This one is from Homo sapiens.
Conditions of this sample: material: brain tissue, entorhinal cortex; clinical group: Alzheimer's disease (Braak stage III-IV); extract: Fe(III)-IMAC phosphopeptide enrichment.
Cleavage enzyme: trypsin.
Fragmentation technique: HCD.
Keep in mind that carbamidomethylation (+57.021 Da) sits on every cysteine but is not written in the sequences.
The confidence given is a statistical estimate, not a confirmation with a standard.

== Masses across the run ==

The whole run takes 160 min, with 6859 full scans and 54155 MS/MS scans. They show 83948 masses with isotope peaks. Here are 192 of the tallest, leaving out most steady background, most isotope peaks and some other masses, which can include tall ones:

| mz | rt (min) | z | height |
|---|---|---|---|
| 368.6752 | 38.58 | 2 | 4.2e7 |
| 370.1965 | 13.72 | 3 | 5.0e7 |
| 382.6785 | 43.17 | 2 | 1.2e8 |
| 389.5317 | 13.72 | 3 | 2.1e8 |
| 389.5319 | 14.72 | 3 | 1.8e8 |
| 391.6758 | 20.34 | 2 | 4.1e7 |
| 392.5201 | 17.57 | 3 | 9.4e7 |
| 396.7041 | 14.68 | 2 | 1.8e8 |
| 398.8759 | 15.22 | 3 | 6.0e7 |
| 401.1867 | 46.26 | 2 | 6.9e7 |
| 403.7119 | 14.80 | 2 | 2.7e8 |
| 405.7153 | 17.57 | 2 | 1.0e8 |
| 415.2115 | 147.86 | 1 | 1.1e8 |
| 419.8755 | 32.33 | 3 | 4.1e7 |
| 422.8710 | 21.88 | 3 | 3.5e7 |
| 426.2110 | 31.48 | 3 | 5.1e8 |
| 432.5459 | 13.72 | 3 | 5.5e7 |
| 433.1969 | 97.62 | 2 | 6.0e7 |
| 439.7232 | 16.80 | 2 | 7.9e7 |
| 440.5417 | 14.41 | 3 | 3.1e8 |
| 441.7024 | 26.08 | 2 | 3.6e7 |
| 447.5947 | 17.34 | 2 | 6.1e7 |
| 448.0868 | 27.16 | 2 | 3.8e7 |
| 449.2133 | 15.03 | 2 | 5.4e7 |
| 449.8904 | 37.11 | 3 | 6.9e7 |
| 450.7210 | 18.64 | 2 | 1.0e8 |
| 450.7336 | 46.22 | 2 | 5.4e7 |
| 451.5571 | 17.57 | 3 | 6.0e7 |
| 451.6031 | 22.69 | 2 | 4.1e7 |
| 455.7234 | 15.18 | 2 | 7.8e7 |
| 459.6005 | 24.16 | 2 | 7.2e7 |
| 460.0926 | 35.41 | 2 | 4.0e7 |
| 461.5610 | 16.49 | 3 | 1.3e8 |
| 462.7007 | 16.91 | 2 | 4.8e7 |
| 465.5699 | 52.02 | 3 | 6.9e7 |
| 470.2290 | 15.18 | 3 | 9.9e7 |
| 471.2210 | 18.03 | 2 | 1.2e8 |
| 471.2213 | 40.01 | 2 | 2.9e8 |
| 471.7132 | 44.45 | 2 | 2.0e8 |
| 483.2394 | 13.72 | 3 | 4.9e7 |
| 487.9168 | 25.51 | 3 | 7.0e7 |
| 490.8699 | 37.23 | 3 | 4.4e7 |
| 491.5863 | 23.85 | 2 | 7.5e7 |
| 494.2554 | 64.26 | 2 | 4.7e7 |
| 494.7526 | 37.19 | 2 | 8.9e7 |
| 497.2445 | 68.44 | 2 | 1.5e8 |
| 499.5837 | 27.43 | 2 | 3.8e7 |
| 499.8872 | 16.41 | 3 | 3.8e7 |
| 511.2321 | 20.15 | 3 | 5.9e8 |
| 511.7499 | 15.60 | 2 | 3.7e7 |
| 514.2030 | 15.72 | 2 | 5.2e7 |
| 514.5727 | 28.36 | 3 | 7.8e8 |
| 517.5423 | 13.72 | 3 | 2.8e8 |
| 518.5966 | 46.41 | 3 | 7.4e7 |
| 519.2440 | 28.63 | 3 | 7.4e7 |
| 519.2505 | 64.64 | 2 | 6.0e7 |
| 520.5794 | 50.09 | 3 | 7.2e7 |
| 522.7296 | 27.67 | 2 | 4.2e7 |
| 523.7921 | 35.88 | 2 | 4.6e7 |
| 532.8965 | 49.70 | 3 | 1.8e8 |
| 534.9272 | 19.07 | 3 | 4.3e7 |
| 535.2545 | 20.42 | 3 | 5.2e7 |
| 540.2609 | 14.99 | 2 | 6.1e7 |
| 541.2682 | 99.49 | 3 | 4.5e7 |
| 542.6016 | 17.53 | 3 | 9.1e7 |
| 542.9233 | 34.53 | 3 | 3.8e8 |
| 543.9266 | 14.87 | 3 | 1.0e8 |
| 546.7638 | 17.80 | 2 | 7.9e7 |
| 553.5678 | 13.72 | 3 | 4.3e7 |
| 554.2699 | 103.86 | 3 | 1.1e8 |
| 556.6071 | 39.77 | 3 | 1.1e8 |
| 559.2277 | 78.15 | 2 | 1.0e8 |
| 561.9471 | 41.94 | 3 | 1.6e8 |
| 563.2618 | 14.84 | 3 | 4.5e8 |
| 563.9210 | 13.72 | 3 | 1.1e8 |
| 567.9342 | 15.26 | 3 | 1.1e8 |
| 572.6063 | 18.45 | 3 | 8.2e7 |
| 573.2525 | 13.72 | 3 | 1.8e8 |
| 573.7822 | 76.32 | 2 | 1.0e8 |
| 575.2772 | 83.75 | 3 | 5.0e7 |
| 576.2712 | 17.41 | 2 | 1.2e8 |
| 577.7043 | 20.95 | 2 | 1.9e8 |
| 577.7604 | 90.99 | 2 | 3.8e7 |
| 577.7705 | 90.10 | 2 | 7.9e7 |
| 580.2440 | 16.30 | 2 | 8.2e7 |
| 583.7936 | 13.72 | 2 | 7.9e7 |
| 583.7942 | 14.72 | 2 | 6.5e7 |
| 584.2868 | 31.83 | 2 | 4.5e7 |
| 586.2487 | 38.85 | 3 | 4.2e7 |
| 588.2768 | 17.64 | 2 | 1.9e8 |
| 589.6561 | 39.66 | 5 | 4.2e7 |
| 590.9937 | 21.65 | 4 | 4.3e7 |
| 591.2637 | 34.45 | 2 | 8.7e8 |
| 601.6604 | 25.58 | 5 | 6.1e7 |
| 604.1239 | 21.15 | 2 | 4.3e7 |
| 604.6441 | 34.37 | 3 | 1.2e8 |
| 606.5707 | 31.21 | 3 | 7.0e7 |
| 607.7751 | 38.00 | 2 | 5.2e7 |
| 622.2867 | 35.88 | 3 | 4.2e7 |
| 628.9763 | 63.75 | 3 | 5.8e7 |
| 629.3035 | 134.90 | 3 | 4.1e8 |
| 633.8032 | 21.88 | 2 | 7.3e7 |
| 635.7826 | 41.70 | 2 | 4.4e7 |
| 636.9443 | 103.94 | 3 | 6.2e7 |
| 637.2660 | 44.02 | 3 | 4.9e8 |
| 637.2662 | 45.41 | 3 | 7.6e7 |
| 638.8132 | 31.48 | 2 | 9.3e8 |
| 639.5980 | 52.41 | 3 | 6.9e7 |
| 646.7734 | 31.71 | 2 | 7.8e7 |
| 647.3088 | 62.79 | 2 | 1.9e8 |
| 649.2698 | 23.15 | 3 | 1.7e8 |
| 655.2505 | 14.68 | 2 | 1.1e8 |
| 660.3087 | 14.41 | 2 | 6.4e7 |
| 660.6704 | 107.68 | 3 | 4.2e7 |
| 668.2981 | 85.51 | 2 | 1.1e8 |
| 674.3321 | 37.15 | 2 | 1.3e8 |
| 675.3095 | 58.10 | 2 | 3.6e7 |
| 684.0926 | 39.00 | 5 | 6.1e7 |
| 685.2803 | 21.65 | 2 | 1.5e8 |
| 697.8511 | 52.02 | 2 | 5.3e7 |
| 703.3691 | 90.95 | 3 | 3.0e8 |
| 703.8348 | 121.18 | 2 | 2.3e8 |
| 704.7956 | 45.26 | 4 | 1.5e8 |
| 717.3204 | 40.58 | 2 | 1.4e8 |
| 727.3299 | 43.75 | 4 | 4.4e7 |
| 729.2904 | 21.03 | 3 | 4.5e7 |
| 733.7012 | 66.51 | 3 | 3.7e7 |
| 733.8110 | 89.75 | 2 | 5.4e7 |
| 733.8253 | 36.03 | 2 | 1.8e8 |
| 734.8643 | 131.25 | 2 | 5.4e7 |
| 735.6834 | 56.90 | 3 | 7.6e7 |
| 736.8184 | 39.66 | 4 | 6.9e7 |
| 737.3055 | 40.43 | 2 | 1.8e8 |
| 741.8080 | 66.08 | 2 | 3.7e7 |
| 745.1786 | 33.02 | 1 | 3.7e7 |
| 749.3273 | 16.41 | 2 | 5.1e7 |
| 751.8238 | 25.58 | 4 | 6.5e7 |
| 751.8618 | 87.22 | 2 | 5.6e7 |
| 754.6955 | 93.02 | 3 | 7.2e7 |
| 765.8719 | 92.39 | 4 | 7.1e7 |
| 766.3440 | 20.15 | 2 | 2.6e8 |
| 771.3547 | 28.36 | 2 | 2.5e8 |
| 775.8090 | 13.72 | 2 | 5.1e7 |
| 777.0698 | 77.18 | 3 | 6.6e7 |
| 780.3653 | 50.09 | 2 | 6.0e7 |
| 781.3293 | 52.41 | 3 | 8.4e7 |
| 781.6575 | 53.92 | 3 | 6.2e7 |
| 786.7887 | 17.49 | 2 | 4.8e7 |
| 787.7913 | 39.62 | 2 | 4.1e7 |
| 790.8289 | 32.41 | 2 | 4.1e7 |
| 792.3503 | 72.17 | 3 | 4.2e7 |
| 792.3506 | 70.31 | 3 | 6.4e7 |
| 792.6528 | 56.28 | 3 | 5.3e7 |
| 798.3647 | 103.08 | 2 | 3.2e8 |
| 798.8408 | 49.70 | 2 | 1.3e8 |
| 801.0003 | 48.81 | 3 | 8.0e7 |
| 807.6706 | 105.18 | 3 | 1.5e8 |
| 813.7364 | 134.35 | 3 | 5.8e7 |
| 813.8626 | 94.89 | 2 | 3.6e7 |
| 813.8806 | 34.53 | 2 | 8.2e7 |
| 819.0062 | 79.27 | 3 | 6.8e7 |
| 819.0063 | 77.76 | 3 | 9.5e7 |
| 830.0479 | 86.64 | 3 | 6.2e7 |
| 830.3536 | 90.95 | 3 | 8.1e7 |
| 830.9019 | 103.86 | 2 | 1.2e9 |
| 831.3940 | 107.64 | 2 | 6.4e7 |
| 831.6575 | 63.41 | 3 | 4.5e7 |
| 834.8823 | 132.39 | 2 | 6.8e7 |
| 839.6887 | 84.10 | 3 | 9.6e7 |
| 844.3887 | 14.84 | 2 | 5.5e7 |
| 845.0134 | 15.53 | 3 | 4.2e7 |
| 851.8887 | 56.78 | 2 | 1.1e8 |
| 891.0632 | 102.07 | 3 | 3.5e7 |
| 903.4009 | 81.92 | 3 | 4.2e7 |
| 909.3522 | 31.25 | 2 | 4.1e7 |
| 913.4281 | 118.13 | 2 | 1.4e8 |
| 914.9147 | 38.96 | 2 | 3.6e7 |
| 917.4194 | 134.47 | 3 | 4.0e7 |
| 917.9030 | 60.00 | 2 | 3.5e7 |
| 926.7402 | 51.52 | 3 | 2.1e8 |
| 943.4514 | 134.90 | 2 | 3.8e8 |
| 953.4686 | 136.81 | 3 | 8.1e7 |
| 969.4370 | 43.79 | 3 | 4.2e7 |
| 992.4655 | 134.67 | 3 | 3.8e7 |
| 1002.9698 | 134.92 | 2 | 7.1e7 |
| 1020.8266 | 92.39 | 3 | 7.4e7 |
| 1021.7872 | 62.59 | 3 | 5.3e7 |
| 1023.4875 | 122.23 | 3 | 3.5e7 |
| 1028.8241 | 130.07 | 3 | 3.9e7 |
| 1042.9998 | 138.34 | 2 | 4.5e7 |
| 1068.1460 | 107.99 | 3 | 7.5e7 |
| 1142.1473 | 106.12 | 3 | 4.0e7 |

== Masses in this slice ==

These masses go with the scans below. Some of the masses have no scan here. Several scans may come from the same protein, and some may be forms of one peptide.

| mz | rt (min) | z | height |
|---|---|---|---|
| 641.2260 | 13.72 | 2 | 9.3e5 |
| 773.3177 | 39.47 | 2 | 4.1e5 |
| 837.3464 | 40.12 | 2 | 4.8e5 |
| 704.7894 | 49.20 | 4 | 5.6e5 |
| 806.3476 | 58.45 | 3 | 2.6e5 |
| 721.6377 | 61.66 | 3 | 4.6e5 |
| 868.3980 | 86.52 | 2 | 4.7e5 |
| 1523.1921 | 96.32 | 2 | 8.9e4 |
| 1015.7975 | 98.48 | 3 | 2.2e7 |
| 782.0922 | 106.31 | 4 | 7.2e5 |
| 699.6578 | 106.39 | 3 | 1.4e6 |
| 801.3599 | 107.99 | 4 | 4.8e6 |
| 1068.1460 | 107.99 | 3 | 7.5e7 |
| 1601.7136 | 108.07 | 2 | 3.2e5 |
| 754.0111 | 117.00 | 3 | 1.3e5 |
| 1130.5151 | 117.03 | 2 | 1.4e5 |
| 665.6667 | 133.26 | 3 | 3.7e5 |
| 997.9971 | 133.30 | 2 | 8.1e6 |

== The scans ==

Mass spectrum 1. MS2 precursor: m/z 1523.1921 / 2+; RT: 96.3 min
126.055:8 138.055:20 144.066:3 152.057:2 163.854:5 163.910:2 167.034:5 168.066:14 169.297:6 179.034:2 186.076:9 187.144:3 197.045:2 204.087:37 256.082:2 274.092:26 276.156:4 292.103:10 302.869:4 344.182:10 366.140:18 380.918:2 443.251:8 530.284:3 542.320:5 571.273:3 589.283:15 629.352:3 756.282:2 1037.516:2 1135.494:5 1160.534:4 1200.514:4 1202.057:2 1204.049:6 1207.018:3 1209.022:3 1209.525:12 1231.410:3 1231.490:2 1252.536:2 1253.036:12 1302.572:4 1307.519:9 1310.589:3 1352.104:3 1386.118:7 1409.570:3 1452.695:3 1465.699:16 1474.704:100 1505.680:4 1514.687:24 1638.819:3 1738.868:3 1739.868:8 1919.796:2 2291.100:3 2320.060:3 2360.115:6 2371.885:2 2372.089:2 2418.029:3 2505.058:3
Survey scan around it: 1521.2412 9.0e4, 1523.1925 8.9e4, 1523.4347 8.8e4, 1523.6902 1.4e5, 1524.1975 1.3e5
Peaks accounted for: 276.156 is y(2) +EK | 589.283 is y(5) +PTD | 756.282 is y(6) +S[Phospho] | 1307.519 is y(10) | 1209.022 is y(22)++ | 1252.536 is y(23)++ +S | 344.182 is b(3) +TLE | 443.251 is b(4) +V | 542.320 is b(5) +V | 629.352 is b(6) +S | 1738.868 is b(18) | 571.273 is y(5)-H2O | 1310.589 is y(11)-H3PO4 | 1200.514 is y(22)-NH3++ | 187.144 is a(2) | 1514.687 is precursor-NH3++
Top candidate: TLEVVSPSQSVTGSAGHTPYYQS[Phospho]PTDEK
How sure: 90%

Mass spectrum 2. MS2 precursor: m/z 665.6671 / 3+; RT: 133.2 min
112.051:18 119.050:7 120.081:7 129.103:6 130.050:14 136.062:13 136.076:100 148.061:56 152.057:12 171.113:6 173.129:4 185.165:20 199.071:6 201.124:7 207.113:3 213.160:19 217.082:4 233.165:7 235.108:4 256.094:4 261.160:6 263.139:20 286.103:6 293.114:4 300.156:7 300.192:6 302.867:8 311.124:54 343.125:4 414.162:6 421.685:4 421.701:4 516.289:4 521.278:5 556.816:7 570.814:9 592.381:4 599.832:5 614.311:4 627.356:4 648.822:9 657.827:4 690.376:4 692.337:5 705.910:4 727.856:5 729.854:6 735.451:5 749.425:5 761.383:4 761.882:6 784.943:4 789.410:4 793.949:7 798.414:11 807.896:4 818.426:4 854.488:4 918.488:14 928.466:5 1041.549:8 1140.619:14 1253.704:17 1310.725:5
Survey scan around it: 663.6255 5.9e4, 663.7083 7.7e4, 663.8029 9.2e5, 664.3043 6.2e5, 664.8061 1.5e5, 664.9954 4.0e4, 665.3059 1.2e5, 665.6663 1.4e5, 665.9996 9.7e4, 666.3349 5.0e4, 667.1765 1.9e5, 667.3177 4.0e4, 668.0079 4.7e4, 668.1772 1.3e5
Peaks accounted for: 148.061 is y(1) +E | 311.124 is y(2) +Y | 213.160 is b(2) +VL | 300.192 is b(3) +S | 1140.619 is b(10) | 570.814 is b(10)++ | 1253.704 is b(11) +I | 627.356 is b(11)++ | 1310.725 is b(12) +G | 130.050 is y(1)-H2O | 293.114 is y(2)-H2O | 735.451 is b(7)-H3PO4 | 690.376 is b(13)-H2O++ | 798.414 is b(15)-H2O++ | 793.949 is b(16)-H3PO4++ | 185.165 is a(2) | 171.113 is IG internal | 173.129 is LS-CO internal | 199.071 is SE-H2O internal | 201.124 is LS internal | 207.113 is AY-CO internal | 217.082 is SE internal | 235.108 is AY internal | 136.076 is immonium Y
Top candidate: VLSPLRS[Phospho]PPLIGSESAYE
How sure: 85%

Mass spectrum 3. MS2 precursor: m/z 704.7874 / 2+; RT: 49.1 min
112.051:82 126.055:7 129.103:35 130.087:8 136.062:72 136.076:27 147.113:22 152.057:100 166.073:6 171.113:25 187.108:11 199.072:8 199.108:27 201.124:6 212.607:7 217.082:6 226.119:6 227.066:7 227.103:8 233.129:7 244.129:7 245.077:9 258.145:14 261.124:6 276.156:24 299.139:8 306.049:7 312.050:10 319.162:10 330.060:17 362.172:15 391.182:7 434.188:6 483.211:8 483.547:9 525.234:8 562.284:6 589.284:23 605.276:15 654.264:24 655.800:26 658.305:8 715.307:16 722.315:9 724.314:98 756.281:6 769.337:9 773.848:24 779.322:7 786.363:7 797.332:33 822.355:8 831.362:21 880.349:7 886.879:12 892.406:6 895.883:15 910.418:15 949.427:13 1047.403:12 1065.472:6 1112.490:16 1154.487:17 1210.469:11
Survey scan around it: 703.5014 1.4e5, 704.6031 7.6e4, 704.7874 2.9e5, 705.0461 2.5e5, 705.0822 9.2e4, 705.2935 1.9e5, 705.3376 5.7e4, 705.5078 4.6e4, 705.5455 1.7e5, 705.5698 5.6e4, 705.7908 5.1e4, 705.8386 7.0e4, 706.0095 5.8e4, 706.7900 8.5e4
Against scan 1, the neutral mass is about 1636.81 Da lighter. Shared peaks include scan 1's y(2), y(5) and y(6).
Peaks accounted for: 147.113 is y(1) +K | 276.156 is y(2) +E | 391.182 is y(3) +D | 589.284 is y(5) +PT | 756.281 is y(6) +S[Phospho] | 1047.403 is y(8) +YQ | 1210.469 is y(9) +Y | 654.264 is y(10)++ +P | 199.108 is b(2) +TP | 362.172 is b(3) +Y | 525.234 is b(4) +Y | 129.103 is y(1)-H2O | 130.087 is y(1)-NH3 | 258.145 is y(2)-H2O | 658.305 is y(6)-H3PO4 | 786.363 is y(7)-H3PO4 | 949.427 is y(8)-H3PO4 | 1112.490 is y(9)-H3PO4 | 605.276 is y(10)-H3PO4++ | 722.315 is b(6)-H3PO4 | 171.113 is a(2) | 655.800 is precursor-H3PO4++ | 136.076 is immonium Y
Top candidate: TPYYQS[Phospho]PTDEK
How sure: 99%

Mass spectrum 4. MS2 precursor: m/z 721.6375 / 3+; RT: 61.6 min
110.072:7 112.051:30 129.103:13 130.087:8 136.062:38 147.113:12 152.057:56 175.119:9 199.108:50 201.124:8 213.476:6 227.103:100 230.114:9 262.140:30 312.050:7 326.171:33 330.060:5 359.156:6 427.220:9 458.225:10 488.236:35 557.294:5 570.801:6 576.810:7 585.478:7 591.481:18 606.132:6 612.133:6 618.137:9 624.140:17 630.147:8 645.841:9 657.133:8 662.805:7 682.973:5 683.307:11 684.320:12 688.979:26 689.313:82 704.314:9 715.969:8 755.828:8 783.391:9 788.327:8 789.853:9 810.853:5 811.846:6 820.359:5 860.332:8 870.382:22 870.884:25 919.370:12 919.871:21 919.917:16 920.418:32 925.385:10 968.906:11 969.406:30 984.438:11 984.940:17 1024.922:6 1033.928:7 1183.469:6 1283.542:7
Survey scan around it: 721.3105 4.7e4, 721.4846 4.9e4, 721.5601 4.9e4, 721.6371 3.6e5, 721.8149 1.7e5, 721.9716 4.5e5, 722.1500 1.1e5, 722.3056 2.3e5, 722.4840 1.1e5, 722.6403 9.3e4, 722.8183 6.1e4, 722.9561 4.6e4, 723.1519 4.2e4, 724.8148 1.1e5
Peaks accounted for: 147.113 is y(1) +K | 262.140 is y(2) +D | 488.236 is y(4) +PE | 919.370 is y(15)++ | 968.906 is y(16)++ +V | 227.103 is b(2) +PE | 326.171 is b(3) +V | 427.220 is b(4) +T | 684.320 is b(6) +QE | 783.391 is b(7) +V | 129.103 is y(1)-H2O | 130.087 is y(1)-NH3 | 788.327 is y(7)-H3PO4 | 925.385 is y(8)-H3PO4 | 1183.469 is y(10)-H3PO4 | 755.828 is y(13)-H3PO4++ | 860.332 is y(14)-NH3++ | 870.382 is y(15)-H3PO4++ | 919.917 is y(16)-H3PO4++ | 984.438 is y(17)-H3PO4++ | 1024.922 is y(17)-NH3++ | 199.108 is a(2) | 688.979 is precursor-H3PO4+++ | 201.124 is VT internal | 230.114 is TQ internal | 359.156 is TQE internal | 458.225 is EVTQ internal | 110.072 is immonium H | 870.884 is y(15)-H3PO4++ M+1 | 919.871 is y(15)++ M+1 | 920.418 is y(16)-H3PO4++ M+1 | 984.940 is y(17)-H3PO4++ M+1
Top candidate: PEVTQEVVEEHCAS[Phospho]PEDK
How sure: 99%

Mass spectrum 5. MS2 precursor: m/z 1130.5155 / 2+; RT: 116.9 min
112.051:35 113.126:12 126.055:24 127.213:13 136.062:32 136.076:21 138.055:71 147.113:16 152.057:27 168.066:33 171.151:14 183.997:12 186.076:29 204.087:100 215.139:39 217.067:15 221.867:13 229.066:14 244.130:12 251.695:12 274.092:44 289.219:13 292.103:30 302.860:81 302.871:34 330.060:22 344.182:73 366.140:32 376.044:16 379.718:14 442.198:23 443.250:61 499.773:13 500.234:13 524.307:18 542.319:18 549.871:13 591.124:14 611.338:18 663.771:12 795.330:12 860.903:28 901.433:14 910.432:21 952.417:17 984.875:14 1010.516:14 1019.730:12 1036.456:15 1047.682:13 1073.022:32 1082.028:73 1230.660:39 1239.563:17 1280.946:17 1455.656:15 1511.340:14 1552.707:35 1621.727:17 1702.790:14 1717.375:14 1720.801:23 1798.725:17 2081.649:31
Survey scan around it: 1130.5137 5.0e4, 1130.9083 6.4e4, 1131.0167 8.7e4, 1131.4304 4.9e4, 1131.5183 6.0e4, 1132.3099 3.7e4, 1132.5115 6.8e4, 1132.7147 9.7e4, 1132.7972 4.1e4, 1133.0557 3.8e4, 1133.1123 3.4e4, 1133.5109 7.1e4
Relative to scan 1, the neutral mass is about 785.35 Da lighter. The peaks in common include scan 1's b(3), b(4) and b(5).
Peaks accounted for: 442.198 is y(3) +PYY | 952.417 is y(9) | 1239.563 is y(12) +SVT | 215.139 is b(2) +TL | 344.182 is b(3) +E | 443.250 is b(4) +V | 542.319 is b(5) +V | 524.307 is b(5)-H2O | 611.338 is b(6)-H3PO4 | 1010.516 is b(10)-H3PO4 | 136.076 is immonium Y
Top candidate: TLEVVS[Phospho]PSQSVTGSAGHTPYY
How sure: 85%

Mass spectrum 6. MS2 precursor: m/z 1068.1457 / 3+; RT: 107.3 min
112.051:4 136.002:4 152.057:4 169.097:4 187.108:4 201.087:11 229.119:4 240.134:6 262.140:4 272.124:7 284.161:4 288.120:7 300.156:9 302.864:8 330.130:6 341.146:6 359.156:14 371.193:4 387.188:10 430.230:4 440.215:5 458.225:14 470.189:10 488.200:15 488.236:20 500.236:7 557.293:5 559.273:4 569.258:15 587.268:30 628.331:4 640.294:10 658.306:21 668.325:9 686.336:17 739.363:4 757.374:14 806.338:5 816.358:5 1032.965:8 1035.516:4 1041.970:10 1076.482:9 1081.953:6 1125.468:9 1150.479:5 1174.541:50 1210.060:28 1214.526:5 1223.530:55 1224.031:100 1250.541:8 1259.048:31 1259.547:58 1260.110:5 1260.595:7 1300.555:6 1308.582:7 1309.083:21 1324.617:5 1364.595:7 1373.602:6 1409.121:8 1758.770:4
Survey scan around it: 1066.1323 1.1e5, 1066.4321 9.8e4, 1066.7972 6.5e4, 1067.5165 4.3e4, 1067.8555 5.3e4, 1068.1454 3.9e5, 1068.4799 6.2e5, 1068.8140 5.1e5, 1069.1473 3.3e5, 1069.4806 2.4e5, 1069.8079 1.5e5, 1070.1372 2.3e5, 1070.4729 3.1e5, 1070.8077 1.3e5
Peaks accounted for: 262.140 is y(2) +DK | 488.236 is y(4) +PE | 806.338 is y(7) +CAS | 1300.555 is y(11) | 1081.953 is y(18)++ | 1125.468 is y(19)++ +S | 1223.530 is y(21)++ +PV | 1259.048 is y(22)++ +A | 1308.582 is y(23)++ +V | 187.108 is b(2) +VS | 387.188 is b(4) +AE | 458.225 is b(5) +A | 587.268 is b(6) +E | 686.336 is b(7) +V | 757.374 is b(8) +A | 1032.965 is y(18)-H3PO4++ | 1076.482 is y(19)-H3PO4++ | 1174.541 is y(21)-H3PO4++ | 1214.526 is y(21)-H2O++ | 1210.060 is y(22)-H3PO4++ | 1250.541 is y(22)-NH3++ | 1364.595 is y(24)-NH3++ | 169.097 is b(2)-H2O | 240.134 is b(3)-H2O | 440.215 is b(5)-H2O | 569.258 is b(6)-H2O | 668.325 is b(7)-H2O | 739.363 is b(8)-H2O | 430.230 is a(5) | 559.273 is a(6) | 201.087 is AE internal | 229.119 is EV internal | 272.124 is AEA internal | 284.161 is PVS internal | 288.120 is SAE internal | 300.156 is AEV internal | 330.130 is EAE internal | 359.156 is SAEA internal | 371.193 is AEVA internal | 1224.031 is y(21)++ M+1 | 1259.547 is y(22)++ M+1 | 1309.083 is y(23)++ M+1
Top candidate: VSAEAEVAPVSPEVT[Phospho]QEVVEEHCASPEDK
How sure: 50%
Also possible: VSAEAEVAPVS[Phospho]PEVTQEVVEEHCASPEDK [20%]; VSAEAEVAPVSPEVTQEVVEEHCAS[Phospho]PEDK [20%]

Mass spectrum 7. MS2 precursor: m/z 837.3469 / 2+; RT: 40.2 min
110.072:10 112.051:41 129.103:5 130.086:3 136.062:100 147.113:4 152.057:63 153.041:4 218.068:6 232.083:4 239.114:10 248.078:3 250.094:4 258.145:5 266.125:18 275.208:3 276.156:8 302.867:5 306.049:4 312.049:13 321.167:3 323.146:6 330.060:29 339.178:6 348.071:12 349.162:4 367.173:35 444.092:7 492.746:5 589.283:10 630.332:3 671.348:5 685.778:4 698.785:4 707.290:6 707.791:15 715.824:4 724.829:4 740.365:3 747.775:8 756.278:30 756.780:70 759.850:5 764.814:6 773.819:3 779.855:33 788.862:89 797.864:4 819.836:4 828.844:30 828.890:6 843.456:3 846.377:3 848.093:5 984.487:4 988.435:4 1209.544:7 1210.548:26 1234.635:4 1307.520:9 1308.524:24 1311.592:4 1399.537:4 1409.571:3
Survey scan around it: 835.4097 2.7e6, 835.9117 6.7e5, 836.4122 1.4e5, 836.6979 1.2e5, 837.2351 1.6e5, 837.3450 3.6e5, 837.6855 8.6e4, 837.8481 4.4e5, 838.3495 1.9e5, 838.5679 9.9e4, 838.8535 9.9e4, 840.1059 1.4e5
Against scan 3, this peptide measures about 265.12 Da heavier. Recurring here: scan 3's y(1), y(2), y(5) and y(6).
Peaks accounted for: 147.113 is y(1) +K | 276.156 is y(2) +E | 589.283 is y(5) +PTD | 756.278 is y(6) +S[Phospho] | 1307.520 is y(10) | 266.125 is b(3) +AGH | 367.173 is b(4) +T | 129.103 is y(1)-H2O | 130.086 is y(1)-NH3 | 258.145 is y(2)-H2O | 1209.544 is y(10)-H3PO4 | 349.162 is b(4)-H2O | 339.178 is a(4) | 110.072 is immonium H
Top candidate: AGHTPYYQS[Phospho]PTDEK
How sure: 80%

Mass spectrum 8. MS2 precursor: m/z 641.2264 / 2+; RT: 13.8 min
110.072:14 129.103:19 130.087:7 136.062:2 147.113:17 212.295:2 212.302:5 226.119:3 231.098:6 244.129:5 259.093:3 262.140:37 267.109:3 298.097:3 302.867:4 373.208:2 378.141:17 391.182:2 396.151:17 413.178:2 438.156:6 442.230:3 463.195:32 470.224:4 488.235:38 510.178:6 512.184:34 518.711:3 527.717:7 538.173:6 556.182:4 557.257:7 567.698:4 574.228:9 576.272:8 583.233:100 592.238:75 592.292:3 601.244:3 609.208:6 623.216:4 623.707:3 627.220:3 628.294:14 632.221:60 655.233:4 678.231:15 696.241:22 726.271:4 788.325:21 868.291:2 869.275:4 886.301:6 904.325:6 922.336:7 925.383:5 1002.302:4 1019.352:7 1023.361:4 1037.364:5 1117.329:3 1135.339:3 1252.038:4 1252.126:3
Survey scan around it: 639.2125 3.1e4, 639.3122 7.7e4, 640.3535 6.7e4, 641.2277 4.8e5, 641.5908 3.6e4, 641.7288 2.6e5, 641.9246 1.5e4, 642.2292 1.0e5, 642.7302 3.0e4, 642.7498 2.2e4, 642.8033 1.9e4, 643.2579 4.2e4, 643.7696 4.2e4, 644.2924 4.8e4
Compared with scan 4, this peptide measures about 881.45 Da lighter. Shared peaks include scan 4's y(1), y(2) and y(4).
Peaks accounted for: 147.113 is y(1) +K | 262.140 is y(2) +D | 391.182 is y(3) +E | 488.235 is y(4) +P | 655.233 is y(5) +S[Phospho] | 726.271 is y(6) +A | 886.301 is y(7) +C | 1023.361 is y(8) +H | 512.184 is y(8)++ | 259.093 is b(2) +EE | 396.151 is b(3) +H | 556.182 is b(4) +C | 627.220 is b(5) +A | 1135.339 is b(9) | 129.103 is y(1)-H2O | 130.087 is y(1)-NH3 | 244.129 is y(2)-H2O | 470.224 is y(4)-H2O | 557.257 is y(5)-H3PO4 | 628.294 is y(6)-H3PO4 | 788.325 is y(7)-H3PO4 | 868.291 is y(7)-H2O | 869.275 is y(7)-NH3 | 925.383 is y(8)-H3PO4 | 463.195 is y(8)-H3PO4++ | 527.717 is y(9)-H3PO4++ | 567.698 is y(9)-H2O++ | 378.141 is b(3)-H2O | 538.173 is b(4)-H2O | 609.208 is b(5)-H2O | 696.241 is b(6)-H3PO4 | 922.336 is b(8)-H3PO4 | 1002.302 is b(8)-H2O | 1037.364 is b(9)-H3PO4 | 1117.329 is b(9)-H2O | 231.098 is a(2) | 592.238 is precursor-H3PO4++ | 632.221 is precursor-H2O++ | 267.109 is EH internal | 298.097 is HC internal | 110.072 is immonium H
Top candidate: EEHCAS[Phospho]PEDK
How sure: 99%

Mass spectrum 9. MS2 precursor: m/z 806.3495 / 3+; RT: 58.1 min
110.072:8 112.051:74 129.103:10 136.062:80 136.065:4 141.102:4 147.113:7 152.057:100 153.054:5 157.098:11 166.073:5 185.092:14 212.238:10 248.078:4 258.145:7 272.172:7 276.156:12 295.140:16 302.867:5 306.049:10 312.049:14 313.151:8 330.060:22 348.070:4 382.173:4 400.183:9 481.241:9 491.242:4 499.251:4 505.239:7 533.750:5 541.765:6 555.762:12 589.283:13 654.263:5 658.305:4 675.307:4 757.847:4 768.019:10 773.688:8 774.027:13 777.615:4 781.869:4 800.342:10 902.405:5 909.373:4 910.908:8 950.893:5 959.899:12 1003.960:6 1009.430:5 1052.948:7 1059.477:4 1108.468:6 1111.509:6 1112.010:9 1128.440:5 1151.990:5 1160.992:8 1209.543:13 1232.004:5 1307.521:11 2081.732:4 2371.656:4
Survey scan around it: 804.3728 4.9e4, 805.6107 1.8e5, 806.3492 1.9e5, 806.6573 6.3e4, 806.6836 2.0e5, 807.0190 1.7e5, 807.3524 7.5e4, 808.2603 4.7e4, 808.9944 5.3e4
Against scan 1, this peptide measures about 628.34 Da lighter. The peaks in common include that scan's y(2), y(5) and y(10).
Peaks accounted for: 147.113 is y(1) +K | 276.156 is y(2) +E | 589.283 is y(5) +PTD | 1307.521 is y(10) | 654.263 is y(10)++ | 909.373 is y(16)++ | 959.899 is y(17)++ +T | 1009.430 is y(18)++ +V | 1052.948 is y(19)++ +S | 185.092 is b(2) +PS | 313.151 is b(3) +Q | 400.183 is b(4) +S | 499.251 is b(5) +V | 505.239 is b(11)++ | 555.762 is b(12)++ +T | 129.103 is y(1)-H2O | 258.145 is y(2)-H2O | 658.305 is y(6)-H3PO4 | 1209.543 is y(10)-H3PO4 | 910.908 is y(17)-H3PO4++ | 950.893 is y(17)-H2O++ | 1003.960 is y(19)-H3PO4++ | 1108.468 is y(20)-NH3++ | 1111.509 is y(21)-H3PO4++ | 1151.990 is y(21)-NH3++ | 382.173 is b(4)-H2O | 481.241 is b(5)-H2O | 157.098 is a(2) | 773.688 is precursor-H3PO4+++ | 800.342 is precursor-H2O+++ | 110.072 is immonium H | 774.027 is precursor-H3PO4+++ M+1 | 1112.010 is y(21)-H3PO4++ M+1
Top candidate: PSQSVTGSAGHTPYYQS[Phospho]PTDEK
How sure: 98%

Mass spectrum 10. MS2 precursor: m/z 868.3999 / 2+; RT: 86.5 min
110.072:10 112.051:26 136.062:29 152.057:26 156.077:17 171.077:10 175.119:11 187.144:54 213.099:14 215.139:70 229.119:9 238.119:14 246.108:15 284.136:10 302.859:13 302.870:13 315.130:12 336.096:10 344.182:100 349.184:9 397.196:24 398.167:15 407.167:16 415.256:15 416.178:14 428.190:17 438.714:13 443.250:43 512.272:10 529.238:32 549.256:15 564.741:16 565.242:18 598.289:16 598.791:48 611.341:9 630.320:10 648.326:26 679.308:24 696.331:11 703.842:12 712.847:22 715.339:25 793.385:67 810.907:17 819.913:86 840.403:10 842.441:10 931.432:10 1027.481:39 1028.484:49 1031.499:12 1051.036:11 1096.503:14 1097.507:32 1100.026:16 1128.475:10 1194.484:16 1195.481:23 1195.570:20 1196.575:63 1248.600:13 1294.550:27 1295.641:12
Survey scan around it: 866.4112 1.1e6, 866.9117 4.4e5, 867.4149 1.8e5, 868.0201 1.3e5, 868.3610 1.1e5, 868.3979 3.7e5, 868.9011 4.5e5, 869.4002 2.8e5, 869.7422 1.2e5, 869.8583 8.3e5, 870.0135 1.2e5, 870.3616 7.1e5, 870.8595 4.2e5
Relative to scan 5, the neutral mass is about 524.23 Da lighter. Recurring here: scan 5's b(2), b(3) and b(4). Shifted by that mass: scan 5's y(9) to 428.190 (y(5) here), y(12) to 715.339 (y(8) here).
Peaks accounted for: 156.077 is y(1) +H | 213.099 is y(2) +G | 284.136 is y(3) +A | 428.190 is y(5) +GS | 529.238 is y(6) +T | 715.339 is y(8) +SV | 1027.481 is y(11) +PSQ | 1194.484 is y(12) +S[Phospho] | 215.139 is b(2) +TL | 344.182 is b(3) +E | 443.250 is b(4) +V | 1096.503 is y(12)-H3PO4 | 1195.570 is y(13)-H3PO4 | 598.289 is y(13)-H3PO4++ | 611.341 is b(6)-H3PO4 | 187.144 is a(2) | 415.256 is a(4) | 246.108 is TGS internal | 110.072 is immonium H | 1028.484 is y(11) M+1 | 1195.481 is y(12) M+1
Top candidate: TLEVVS[Phospho]PSQSVTGSAGH
How sure: 99%

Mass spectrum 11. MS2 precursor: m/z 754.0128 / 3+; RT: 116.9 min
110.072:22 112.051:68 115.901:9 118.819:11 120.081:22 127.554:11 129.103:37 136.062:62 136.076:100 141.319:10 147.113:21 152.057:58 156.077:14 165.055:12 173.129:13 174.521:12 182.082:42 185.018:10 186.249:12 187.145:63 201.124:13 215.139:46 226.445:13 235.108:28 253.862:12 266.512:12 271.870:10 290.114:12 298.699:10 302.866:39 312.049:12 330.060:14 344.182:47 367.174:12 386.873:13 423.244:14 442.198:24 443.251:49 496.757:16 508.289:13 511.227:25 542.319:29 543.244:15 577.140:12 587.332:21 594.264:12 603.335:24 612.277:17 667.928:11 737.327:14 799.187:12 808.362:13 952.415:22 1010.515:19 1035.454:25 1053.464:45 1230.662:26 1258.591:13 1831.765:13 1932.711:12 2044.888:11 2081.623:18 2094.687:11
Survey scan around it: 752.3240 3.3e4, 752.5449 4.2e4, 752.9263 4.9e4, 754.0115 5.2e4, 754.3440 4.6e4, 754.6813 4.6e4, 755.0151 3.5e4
Same neutral mass as scan 5, at another charge and at about the same time. Recurring here: that scan's b(2), b(3), b(4), b(5), y(3) and y(9).
Peaks accounted for: 182.082 is y(1) +Y | 442.198 is y(3) +PY | 543.244 is y(4) +T | 737.327 is y(6) +GH | 808.362 is y(7) +A | 952.415 is y(9) +GS | 1053.464 is y(10) +T | 215.139 is b(2) +TL | 344.182 is b(3) +E | 443.251 is b(4) +V | 542.319 is b(5) +V | 1035.454 is y(10)-H2O | 1010.515 is b(10)-H3PO4 | 187.145 is a(2) | 367.174 is AGHT internal | 110.072 is immonium H | 136.076 is immonium Y
Top candidate: TLEVVS[Phospho]PSQSVTGSAGHTPYY
How sure: 60%
Also possible: TLEVVSPS[Phospho]QSVTGSAGHTPYY [25%]; TLEVVSPSQS[Phospho]VTGSAGHTPYY [10%]

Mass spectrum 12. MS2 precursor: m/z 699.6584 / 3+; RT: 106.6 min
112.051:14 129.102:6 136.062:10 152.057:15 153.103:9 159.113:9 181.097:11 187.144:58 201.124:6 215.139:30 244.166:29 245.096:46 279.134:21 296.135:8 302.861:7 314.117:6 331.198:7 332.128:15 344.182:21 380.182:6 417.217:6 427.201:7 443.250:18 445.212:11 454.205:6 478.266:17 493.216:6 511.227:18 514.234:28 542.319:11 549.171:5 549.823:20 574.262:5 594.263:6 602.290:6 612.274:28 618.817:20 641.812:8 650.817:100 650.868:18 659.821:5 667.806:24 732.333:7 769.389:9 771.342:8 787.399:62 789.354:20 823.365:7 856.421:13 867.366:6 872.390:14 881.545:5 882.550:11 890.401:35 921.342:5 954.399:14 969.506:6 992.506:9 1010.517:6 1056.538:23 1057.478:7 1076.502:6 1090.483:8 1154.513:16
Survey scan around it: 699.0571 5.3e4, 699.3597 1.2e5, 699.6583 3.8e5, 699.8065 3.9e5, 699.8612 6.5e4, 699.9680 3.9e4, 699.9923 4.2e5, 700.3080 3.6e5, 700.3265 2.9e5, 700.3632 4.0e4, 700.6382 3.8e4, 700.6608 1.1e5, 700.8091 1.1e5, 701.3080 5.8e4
Compared with scan 5, this peptide measures about 163.06 Da lighter. The peaks in common include that scan's b(2), b(3), b(4) and b(5). Shifted by that mass: that scan's y(3) to 279.134 (y(2) here), y(9) to 789.354 (y(8) here), y(12) to 1076.502 (y(11) here).
Peaks accounted for: 279.134 is y(2) +PY | 380.182 is y(3) +T | 574.262 is y(5) +GH | 732.333 is y(7) +SA | 789.354 is y(8) +G | 890.401 is y(9) +T | 1076.502 is y(11) +SV | 215.139 is b(2) +TL | 344.182 is b(3) +E | 443.250 is b(4) +V | 542.319 is b(5) +V | 771.342 is y(8)-H2O | 872.390 is y(9)-H2O | 1010.517 is b(10)-H3PO4 | 1090.483 is b(10)-H2O | 187.144 is a(2) | 296.135 is GHT internal
Top candidate: TLEVVS[Phospho]PSQSVTGSAGHTPY
How sure: 80%
Also possible: TLEVVSPS[Phospho]QSVTGSAGHTPY [20%]

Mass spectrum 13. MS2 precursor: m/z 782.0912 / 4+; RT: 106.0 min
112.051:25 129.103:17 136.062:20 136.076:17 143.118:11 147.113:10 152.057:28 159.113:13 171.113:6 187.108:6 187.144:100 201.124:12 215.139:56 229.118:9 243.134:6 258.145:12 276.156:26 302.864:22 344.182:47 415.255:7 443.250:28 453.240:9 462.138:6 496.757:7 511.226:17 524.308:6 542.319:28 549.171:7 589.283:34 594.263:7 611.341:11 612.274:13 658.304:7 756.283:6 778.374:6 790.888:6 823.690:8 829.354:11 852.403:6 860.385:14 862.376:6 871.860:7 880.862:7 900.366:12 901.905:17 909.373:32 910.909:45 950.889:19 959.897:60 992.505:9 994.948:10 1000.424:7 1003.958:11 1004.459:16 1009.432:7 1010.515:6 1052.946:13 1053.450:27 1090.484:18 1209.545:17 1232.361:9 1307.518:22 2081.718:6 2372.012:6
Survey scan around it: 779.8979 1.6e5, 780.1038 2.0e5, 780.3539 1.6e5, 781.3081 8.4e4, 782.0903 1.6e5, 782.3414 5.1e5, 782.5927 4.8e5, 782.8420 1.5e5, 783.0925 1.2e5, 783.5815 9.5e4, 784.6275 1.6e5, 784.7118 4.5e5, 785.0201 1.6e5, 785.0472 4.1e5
Against scan 1, this peptide measures about 79.97 Da heavier. Recurring here: that scan's b(3), b(4), b(5), y(2), y(5), y(6) and y(10).
Peaks accounted for: 147.113 is y(1) +K | 276.156 is y(2) +E | 589.283 is y(5) +PTD | 756.283 is y(6) +S[Phospho] | 1307.518 is y(10) | 880.862 is y(15)++ | 909.373 is y(16)++ +G | 959.897 is y(17)++ +T | 1009.432 is y(18)++ +V | 1052.946 is y(19)++ +S | 215.139 is b(2) +TL | 344.182 is b(3) +E | 443.250 is b(4) +V | 542.319 is b(5) +V | 129.103 is y(1)-H2O | 258.145 is y(2)-H2O | 658.304 is y(6)-H3PO4 | 1209.545 is y(10)-H3PO4 | 871.860 is y(15)-H2O++ | 860.385 is y(16)-H3PO4++ | 900.366 is y(16)-H2O++ | 910.909 is y(17)-H3PO4++ | 950.889 is y(17)-H2O++ | 1000.424 is y(18)-H2O++ | 1003.958 is y(19)-H3PO4++ | 524.308 is b(5)-H2O | 611.341 is b(6)-H3PO4 | 1010.515 is b(10)-H3PO4 | 1090.484 is b(10)-H2O | 187.144 is a(2) | 415.255 is a(4) | 159.113 is SV-CO internal | 187.108 is SV internal | 201.124 is VT internal | 229.118 is EV internal | 243.134 is LE internal | 136.076 is immonium Y | 1004.459 is y(19)-H3PO4++ M+1 | 1053.450 is y(19)++ M+1
Top candidate: TLEVVS[Phospho]PSQSVTGSAGHTPYYQS[Phospho]PTDEK
How sure: 80%
Also possible: TLEVVSPS[Phospho]QSVTGSAGHTPYYQS[Phospho]PTDEK [15%]

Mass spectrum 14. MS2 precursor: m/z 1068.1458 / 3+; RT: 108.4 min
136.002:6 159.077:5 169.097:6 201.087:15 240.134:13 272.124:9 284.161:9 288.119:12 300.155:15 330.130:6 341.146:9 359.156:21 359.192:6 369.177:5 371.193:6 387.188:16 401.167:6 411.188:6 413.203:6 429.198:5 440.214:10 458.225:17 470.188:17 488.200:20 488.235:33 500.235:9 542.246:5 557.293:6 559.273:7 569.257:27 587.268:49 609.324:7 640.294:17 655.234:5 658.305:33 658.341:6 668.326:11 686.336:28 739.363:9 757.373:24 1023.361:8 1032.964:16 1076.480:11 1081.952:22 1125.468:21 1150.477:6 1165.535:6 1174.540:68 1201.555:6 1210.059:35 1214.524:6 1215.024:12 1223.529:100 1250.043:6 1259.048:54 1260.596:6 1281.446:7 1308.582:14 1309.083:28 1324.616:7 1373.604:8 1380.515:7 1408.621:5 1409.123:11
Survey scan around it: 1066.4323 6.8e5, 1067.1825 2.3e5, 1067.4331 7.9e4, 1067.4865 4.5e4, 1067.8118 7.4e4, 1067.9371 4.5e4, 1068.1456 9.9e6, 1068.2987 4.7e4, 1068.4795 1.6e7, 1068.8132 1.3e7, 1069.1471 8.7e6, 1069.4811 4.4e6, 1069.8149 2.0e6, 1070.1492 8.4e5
Against scan 8, the neutral mass is about 1920.98 Da heavier. Shared peaks include that scan's y(4), y(5) and y(8).
Peaks accounted for: 488.235 is y(4) | 655.234 is y(5) +S[Phospho] | 1023.361 is y(8) +HCA | 1281.446 is y(10) +EE | 1380.515 is y(11) +V | 1081.952 is y(18)++ | 1125.468 is y(19)++ +S | 1223.529 is y(21)++ +PV | 1259.048 is y(22)++ +A | 1308.582 is y(23)++ +V | 1408.621 is y(25)++ +AE | 387.188 is b(4) | 458.225 is b(5) +A | 587.268 is b(6) +E | 686.336 is b(7) +V | 757.373 is b(8) +A | 1032.964 is y(18)-H3PO4++ | 1076.480 is y(19)-H3PO4++ | 1174.540 is y(21)-H3PO4++ | 1214.524 is y(21)-H2O++ | 1215.024 is y(21)-NH3++ | 1210.059 is y(22)-H3PO4++ | 1250.043 is y(22)-H2O++ | 169.097 is b(2)-H2O | 240.134 is b(3)-H2O | 369.177 is b(4)-H2O | 440.214 is b(5)-H2O | 569.257 is b(6)-H2O | 668.326 is b(7)-H2O | 739.363 is b(8)-H2O | 359.192 is a(4) | 559.273 is a(6) | 658.341 is a(7) | 159.077 is SA internal | 201.087 is AE internal | 272.124 is AEA internal | 284.161 is PVS internal | 288.119 is SAE internal | 300.155 is AEV internal | 330.130 is EAE internal | 341.146 is TQE-H2O internal | 359.156 is TQE internal | 371.193 is AEVA internal | 401.167 is AEAE internal | 413.203 is VSPE internal | 429.198 is EAEV internal | 609.324 is PVSPEV internal | 1309.083 is y(23)++ M+1 | 1409.123 is y(25)++ M+1
Top candidate: VSAEAEVAPVSPEVTQEVVEEHCAS[Phospho]PEDK
How sure: 90%

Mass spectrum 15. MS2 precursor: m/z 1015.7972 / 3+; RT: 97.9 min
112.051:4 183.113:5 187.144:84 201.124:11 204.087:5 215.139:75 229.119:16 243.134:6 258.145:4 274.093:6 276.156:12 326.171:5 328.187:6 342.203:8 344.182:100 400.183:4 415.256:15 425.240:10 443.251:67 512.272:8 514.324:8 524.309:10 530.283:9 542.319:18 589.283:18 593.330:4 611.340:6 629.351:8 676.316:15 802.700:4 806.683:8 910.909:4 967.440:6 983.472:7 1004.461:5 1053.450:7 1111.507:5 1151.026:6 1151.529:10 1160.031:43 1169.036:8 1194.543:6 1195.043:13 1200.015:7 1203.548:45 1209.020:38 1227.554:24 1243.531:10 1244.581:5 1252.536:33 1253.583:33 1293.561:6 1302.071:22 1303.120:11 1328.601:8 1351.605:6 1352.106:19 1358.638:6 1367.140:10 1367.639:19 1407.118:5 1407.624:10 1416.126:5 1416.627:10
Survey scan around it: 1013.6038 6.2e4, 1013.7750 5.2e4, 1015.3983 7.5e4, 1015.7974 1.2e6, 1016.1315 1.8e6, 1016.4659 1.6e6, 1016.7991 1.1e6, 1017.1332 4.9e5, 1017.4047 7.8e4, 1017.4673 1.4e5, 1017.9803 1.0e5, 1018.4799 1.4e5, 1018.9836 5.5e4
Peaks accounted for: 276.156 is y(2) +EK | 589.283 is y(5) +PTD | 676.316 is y(6) +S | 967.440 is y(8) +YQ | 1227.554 is y(10) +PY | 1328.601 is y(11) +T | 1209.020 is y(22)++ | 1252.536 is y(23)++ +S | 1302.071 is y(24)++ +V | 1351.605 is y(25)++ +V | 1416.126 is y(26)++ +E | 215.139 is b(2) +TL | 344.182 is b(3) +E | 443.251 is b(4) +V | 542.319 is b(5) +V | 629.351 is b(6) +S | 258.145 is y(2)-H2O | 910.909 is y(17)-H3PO4++ | 1111.507 is y(21)-H3PO4++ | 1160.031 is y(22)-H3PO4++ | 1200.015 is y(22)-H2O++ | 1203.548 is y(23)-H3PO4++ | 1243.531 is y(23)-H2O++ | 1293.561 is y(24)-NH3++ | 1367.140 is y(26)-H3PO4++ | 1407.118 is y(26)-H2O++ | 1407.624 is y(26)-NH3++ | 326.171 is b(3)-H2O | 425.240 is b(4)-H2O | 524.309 is b(5)-H2O | 611.340 is b(6)-H2O | 187.144 is a(2) | 415.256 is a(4) | 514.324 is a(5) | 183.113 is VT-H2O internal | 201.124 is VT internal | 229.119 is EV internal | 243.134 is LE internal | 328.187 is EVV internal | 342.203 is LEV internal | 400.183 is SPSQ internal | 1367.639 is y(26)-H3PO4++ M+1 | 1416.627 is y(26)++ M+1
Top candidate: TLEVVSPSQSVTGS[Phospho]AGHTPYYQSPTDEK
How sure: 40%
Also possible: TLEVVSPSQSVT[Phospho]GSAGHTPYYQSPTDEK [25%]; TLEVVSPSQS[Phospho]VTGSAGHTPYYQSPTDEK [10%]; TLEVVSPSQSVTGSAGHT[Phospho]PYYQSPTDEK [10%]

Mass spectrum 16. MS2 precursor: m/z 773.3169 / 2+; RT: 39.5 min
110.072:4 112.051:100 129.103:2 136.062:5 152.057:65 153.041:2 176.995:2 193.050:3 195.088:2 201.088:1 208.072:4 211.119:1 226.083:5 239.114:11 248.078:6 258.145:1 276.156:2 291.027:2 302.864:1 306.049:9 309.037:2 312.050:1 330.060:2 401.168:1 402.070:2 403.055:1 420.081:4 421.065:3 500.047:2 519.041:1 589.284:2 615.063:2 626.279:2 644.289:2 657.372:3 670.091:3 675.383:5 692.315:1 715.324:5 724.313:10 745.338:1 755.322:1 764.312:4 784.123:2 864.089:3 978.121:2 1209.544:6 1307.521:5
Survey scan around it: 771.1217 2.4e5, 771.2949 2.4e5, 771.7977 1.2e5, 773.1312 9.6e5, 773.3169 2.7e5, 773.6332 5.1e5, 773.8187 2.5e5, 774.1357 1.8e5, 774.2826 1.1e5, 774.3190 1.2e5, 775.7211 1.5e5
Against scan 9, this peptide measures about 871.41 Da lighter. The peaks in common include that scan's y(2), y(5) and y(10).
Peaks accounted for: 276.156 is y(2) +EK | 589.284 is y(5) +PTD | 1307.521 is y(10) | 239.114 is b(2) +HT | 129.103 is y(1)-H2O | 258.145 is y(2)-H2O | 1209.544 is y(10)-H3PO4 | 644.289 is b(5)-H2O | 211.119 is a(2) | 764.312 is precursor-H2O++ | 110.072 is immonium H
Top candidate: HTPYYQS[Phospho]PTDEK
How sure: 55%

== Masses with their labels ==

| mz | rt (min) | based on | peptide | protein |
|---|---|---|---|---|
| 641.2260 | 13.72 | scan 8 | EEHCAS[Phospho]PEDK | MAP1B |
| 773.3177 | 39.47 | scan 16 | HTPYYQS[Phospho]PTDEK (uncertain) | MAP1B, if the peptide is right |
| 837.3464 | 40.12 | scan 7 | AGHTPYYQS[Phospho]PTDEK (uncertain) | MAP1B, if the peptide is right |
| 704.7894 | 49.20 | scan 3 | TPYYQS[Phospho]PTDEK | MAP1B |
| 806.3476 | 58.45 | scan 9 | PSQSVTGSAGHTPYYQS[Phospho]PTDEK | MAP1B |
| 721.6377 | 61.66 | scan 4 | PEVTQEVVEEHCAS[Phospho]PEDK | MAP1B |
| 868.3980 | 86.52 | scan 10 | TLEVVS[Phospho]PSQSVTGSAGH | MAP1B |
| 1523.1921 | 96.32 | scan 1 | TLEVVSPSQSVTGSAGHTPYYQS[Phospho]PTDEK | MAP1B |
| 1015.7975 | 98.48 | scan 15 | TLEVVSPSQSVTGS[Phospho]AGHTPYYQSPTDEK (site uncertain) | MAP1B |
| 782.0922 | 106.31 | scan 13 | TLEVVS[Phospho]PSQSVTGSAGHTPYYQS[Phospho]PTDEK (site uncertain) | MAP1B |
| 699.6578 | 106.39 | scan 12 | TLEVVS[Phospho]PSQSVTGSAGHTPY (site uncertain) | MAP1B |
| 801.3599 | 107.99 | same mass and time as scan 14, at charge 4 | VSAEAEVAPVSPEVTQEVVEEHCAS[Phospho]PEDK | MAP1B |
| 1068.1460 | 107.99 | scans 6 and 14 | VSAEAEVAPVSPEVTQEVVEEHCAS[Phospho]PEDK | MAP1B |
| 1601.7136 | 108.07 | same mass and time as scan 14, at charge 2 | VSAEAEVAPVSPEVTQEVVEEHCAS[Phospho]PEDK | MAP1B |
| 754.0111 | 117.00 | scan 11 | TLEVVS[Phospho]PSQSVTGSAGHTPYY (site uncertain) | MAP1B |
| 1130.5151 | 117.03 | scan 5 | TLEVVS[Phospho]PSQSVTGSAGHTPYY | MAP1B |
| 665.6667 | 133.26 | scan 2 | VLSPLRS[Phospho]PPLIGSESAYE | MAP1B |
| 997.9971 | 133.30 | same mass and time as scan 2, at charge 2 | VLSPLRS[Phospho]PPLIGSESAYE | MAP1B |

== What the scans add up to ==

- Scans 1, 2, 3, 4, 5, 6, 8, 9, 10, 11, 12, 13, 14 and 15: 10 peptides of Microtubule-associated protein 1B (MAP1B, P46821). These scans cover residues 1288-1344 and 1394-1411 of its 2468 residues. Scans 7 and 16 may belong here too.